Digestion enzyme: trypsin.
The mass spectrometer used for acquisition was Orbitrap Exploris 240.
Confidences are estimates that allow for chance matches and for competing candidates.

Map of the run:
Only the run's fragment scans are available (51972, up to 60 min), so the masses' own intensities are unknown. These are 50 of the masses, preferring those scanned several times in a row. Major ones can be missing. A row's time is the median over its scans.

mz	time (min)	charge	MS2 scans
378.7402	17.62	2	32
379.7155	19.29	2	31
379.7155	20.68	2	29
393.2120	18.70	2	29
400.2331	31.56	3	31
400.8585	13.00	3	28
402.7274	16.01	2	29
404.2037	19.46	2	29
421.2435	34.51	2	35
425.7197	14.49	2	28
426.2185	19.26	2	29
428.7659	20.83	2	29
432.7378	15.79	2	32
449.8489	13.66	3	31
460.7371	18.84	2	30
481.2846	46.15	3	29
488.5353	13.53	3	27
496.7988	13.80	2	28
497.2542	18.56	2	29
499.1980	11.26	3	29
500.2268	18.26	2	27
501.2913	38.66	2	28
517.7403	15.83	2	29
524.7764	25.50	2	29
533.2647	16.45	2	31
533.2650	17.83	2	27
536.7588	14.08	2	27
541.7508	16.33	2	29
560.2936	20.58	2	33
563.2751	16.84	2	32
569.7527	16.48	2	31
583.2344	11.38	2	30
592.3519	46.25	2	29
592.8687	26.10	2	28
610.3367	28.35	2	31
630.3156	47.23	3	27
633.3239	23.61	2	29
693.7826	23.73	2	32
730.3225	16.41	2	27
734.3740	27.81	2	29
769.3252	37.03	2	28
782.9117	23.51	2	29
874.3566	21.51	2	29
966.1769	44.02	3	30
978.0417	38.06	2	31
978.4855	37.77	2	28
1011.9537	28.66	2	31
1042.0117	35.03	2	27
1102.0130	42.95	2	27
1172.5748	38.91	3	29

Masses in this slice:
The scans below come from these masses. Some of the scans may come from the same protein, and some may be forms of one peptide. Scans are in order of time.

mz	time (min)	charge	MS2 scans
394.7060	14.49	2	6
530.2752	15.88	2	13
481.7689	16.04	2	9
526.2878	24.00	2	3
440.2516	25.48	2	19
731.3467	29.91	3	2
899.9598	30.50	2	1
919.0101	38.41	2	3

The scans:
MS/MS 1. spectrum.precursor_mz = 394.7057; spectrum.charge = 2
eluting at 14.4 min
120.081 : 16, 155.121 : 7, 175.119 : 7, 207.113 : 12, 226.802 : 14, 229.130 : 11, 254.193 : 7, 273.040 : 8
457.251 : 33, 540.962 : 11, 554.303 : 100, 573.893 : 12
Interpretation: FSPPQGR
P(correct): 90%
Close rivals: none
Peak assignments:
120.081: F immonium
175.119: y1
207.113: a2
229.130: y4^2
457.251: y4
554.303: y5

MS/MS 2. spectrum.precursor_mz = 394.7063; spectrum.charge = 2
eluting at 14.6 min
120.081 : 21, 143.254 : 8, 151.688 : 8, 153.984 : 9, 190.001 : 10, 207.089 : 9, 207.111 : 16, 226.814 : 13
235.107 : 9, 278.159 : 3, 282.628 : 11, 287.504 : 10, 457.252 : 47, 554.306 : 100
Interpretation: FSPPQGR
P(correct): 85%
Close rivals: none
Peak assignments:
120.081: F immonium
207.111: a2
235.107: b2
457.252: y4
554.306: y5

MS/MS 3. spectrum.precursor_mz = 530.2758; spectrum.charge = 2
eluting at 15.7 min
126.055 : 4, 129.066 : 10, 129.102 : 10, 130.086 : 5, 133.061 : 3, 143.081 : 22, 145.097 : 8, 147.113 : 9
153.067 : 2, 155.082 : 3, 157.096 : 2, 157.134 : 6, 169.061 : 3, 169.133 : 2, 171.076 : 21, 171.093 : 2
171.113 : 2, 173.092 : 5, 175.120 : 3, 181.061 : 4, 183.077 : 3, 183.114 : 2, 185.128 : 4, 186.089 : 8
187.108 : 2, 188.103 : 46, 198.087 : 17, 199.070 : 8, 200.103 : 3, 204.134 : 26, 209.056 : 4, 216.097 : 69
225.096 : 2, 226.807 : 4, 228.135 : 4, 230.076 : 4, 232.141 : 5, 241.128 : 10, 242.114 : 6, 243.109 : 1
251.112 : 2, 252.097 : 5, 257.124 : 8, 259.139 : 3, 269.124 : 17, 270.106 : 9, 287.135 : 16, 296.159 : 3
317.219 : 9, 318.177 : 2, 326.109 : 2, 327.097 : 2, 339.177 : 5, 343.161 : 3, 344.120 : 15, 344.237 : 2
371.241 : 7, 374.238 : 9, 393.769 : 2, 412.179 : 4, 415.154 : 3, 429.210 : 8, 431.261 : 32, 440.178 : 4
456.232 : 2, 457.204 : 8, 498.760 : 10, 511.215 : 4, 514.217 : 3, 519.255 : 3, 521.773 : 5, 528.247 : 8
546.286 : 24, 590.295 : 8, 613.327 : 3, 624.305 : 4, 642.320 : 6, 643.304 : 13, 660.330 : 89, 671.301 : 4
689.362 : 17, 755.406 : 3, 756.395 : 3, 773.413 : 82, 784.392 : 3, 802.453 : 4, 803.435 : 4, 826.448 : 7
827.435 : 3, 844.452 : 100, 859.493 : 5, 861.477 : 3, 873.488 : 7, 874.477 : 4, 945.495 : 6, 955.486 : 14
Interpretation: NTAINDGGIGK
P(correct): 99%
Close rivals: none
Peak assignments:
129.102: y1-18
130.086: y1-17
145.097: internal TA-28
147.113: y1
155.082: internal TA-18
157.134: internal AI-28
171.113: internal GI
173.092: internal TA
185.128: internal AI
187.108: y2-17
188.103: a2
198.087: b2-18
199.070: b2-17
204.134: y2
216.097: b2
228.135: internal IN
230.076: internal ND
259.139: a3
269.124: b3-18
270.106: b3-17
287.135: b3
317.219: y3
343.161: internal IND
344.120: internal NDGG
374.238: y4
431.261: y5
546.286: y6
642.320: y7-18
643.304: y7-17
660.330: y7
755.406: y8-18
773.413: y8
844.452: y9
945.495: y10

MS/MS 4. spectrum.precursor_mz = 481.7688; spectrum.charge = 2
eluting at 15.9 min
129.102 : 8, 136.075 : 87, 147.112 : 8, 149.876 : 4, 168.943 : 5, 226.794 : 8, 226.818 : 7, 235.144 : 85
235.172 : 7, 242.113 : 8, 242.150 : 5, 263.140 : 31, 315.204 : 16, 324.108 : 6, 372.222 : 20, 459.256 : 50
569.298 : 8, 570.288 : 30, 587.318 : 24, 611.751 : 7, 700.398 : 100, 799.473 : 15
Interpretation: YVIQSGPAK
P(correct): 99%
Close rivals: none
Peak assignments:
129.102: y1-18
136.075: Y immonium
147.112: y1
235.144: a2
242.113: internal SGP
242.150: internal IQ
263.140: b2
315.204: y3
372.222: y4
459.256: y5
569.298: y6-18
570.288: y6-17
587.318: y6
700.398: y7
799.473: y8

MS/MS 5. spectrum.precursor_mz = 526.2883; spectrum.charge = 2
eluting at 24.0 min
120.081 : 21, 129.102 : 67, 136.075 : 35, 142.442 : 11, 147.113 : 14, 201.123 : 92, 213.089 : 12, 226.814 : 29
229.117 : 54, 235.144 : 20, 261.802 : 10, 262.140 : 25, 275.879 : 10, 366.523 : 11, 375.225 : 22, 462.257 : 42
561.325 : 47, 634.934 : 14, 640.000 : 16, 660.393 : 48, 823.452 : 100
Interpretation: VEYVVSLDK
P(correct): 99%
Close rivals: none
Peak assignments:
129.102: y1-18
136.075: Y immonium
147.113: y1
201.123: a2
229.117: b2
262.140: y2
375.225: y3
462.257: y4
561.325: y5
660.393: y6
823.452: y7

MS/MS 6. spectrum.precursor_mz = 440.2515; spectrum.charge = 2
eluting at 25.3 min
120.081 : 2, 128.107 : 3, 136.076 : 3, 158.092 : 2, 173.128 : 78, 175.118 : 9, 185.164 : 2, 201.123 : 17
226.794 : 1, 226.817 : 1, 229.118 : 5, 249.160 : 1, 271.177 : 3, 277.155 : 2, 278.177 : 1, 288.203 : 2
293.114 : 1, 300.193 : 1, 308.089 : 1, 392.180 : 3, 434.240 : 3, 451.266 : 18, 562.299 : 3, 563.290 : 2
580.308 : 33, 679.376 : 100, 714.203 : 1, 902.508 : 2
Interpretation: SIVEYLR
P(correct): 99%
Close rivals: none
Peak assignments:
136.076: Y immonium
158.092: y1-17
173.128: a2
175.118: y1
201.123: b2
229.118: internal VE
249.160: internal YL-28
271.177: y2-17
277.155: internal YL
288.203: y2
293.114: internal EY
300.193: b3
392.180: internal VEY
434.240: y3-17
451.266: y3
562.299: y4-18
580.308: y4
679.376: y5

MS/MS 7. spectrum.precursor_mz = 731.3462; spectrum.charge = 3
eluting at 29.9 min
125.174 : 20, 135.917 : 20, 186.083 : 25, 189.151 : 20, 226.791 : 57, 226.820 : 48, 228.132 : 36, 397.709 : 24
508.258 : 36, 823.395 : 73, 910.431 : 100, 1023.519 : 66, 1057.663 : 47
Interpretation: LNIGEHTQEM[Oxidation]ISSDLGFER
P(correct): 90%
Close rivals: none
Peak assignments:
228.132: b2
508.258: y4
823.395: y7
910.431: y8
1023.519: y9

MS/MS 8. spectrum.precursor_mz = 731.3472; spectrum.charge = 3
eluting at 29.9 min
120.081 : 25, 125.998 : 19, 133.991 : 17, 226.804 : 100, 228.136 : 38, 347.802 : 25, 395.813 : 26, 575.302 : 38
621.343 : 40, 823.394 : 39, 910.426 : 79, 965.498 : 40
Same precursor as scan 7 and at about the same time. Shared peaks include that scan's b2, y7 and y8.
Interpretation: LNIGEHTQEM[Oxidation]ISSDLGFER
P(correct): 60%
Close rivals: none
Peak assignments:
120.081: F immonium
228.136: b2
621.343: y5
823.394: y7
910.426: y8

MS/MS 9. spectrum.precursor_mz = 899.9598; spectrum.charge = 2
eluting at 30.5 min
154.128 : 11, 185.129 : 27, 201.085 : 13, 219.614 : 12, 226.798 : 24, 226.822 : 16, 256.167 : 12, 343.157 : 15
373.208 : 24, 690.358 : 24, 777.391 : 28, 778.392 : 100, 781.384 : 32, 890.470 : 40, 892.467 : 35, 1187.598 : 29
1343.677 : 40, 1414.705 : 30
Interpretation: IAAEAGVDDVLAEATPEK
P(correct): 90%
Close rivals: none
Peak assignments:
185.129: b2
256.167: b3
373.208: y3
1187.598: y11
1343.677: y13
1414.705: y14

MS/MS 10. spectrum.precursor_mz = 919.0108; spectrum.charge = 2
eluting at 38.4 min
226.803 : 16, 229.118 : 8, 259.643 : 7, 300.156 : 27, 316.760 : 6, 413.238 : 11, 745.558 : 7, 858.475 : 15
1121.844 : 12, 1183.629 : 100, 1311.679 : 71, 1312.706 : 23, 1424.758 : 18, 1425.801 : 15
Interpretation: VEALIGAPIDIISTGPDR
P(correct): 90%
Close rivals: none
Peak assignments:
229.118: b2
300.156: b3
413.238: b4
858.475: y8
1183.629: y11
1311.679: y13
1424.758: y14

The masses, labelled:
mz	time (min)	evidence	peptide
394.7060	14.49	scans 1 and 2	FSPPQGR
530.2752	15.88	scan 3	NTAINDGGIGK
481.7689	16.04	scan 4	YVIQSGPAK
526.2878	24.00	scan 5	VEYVVSLDK
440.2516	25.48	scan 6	SIVEYLR
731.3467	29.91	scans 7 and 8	LNIGEHTQEM[Oxidation]ISSDLGFER
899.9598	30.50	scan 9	IAAEAGVDDVLAEATPEK
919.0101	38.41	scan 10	VEALIGAPIDIISTGPDR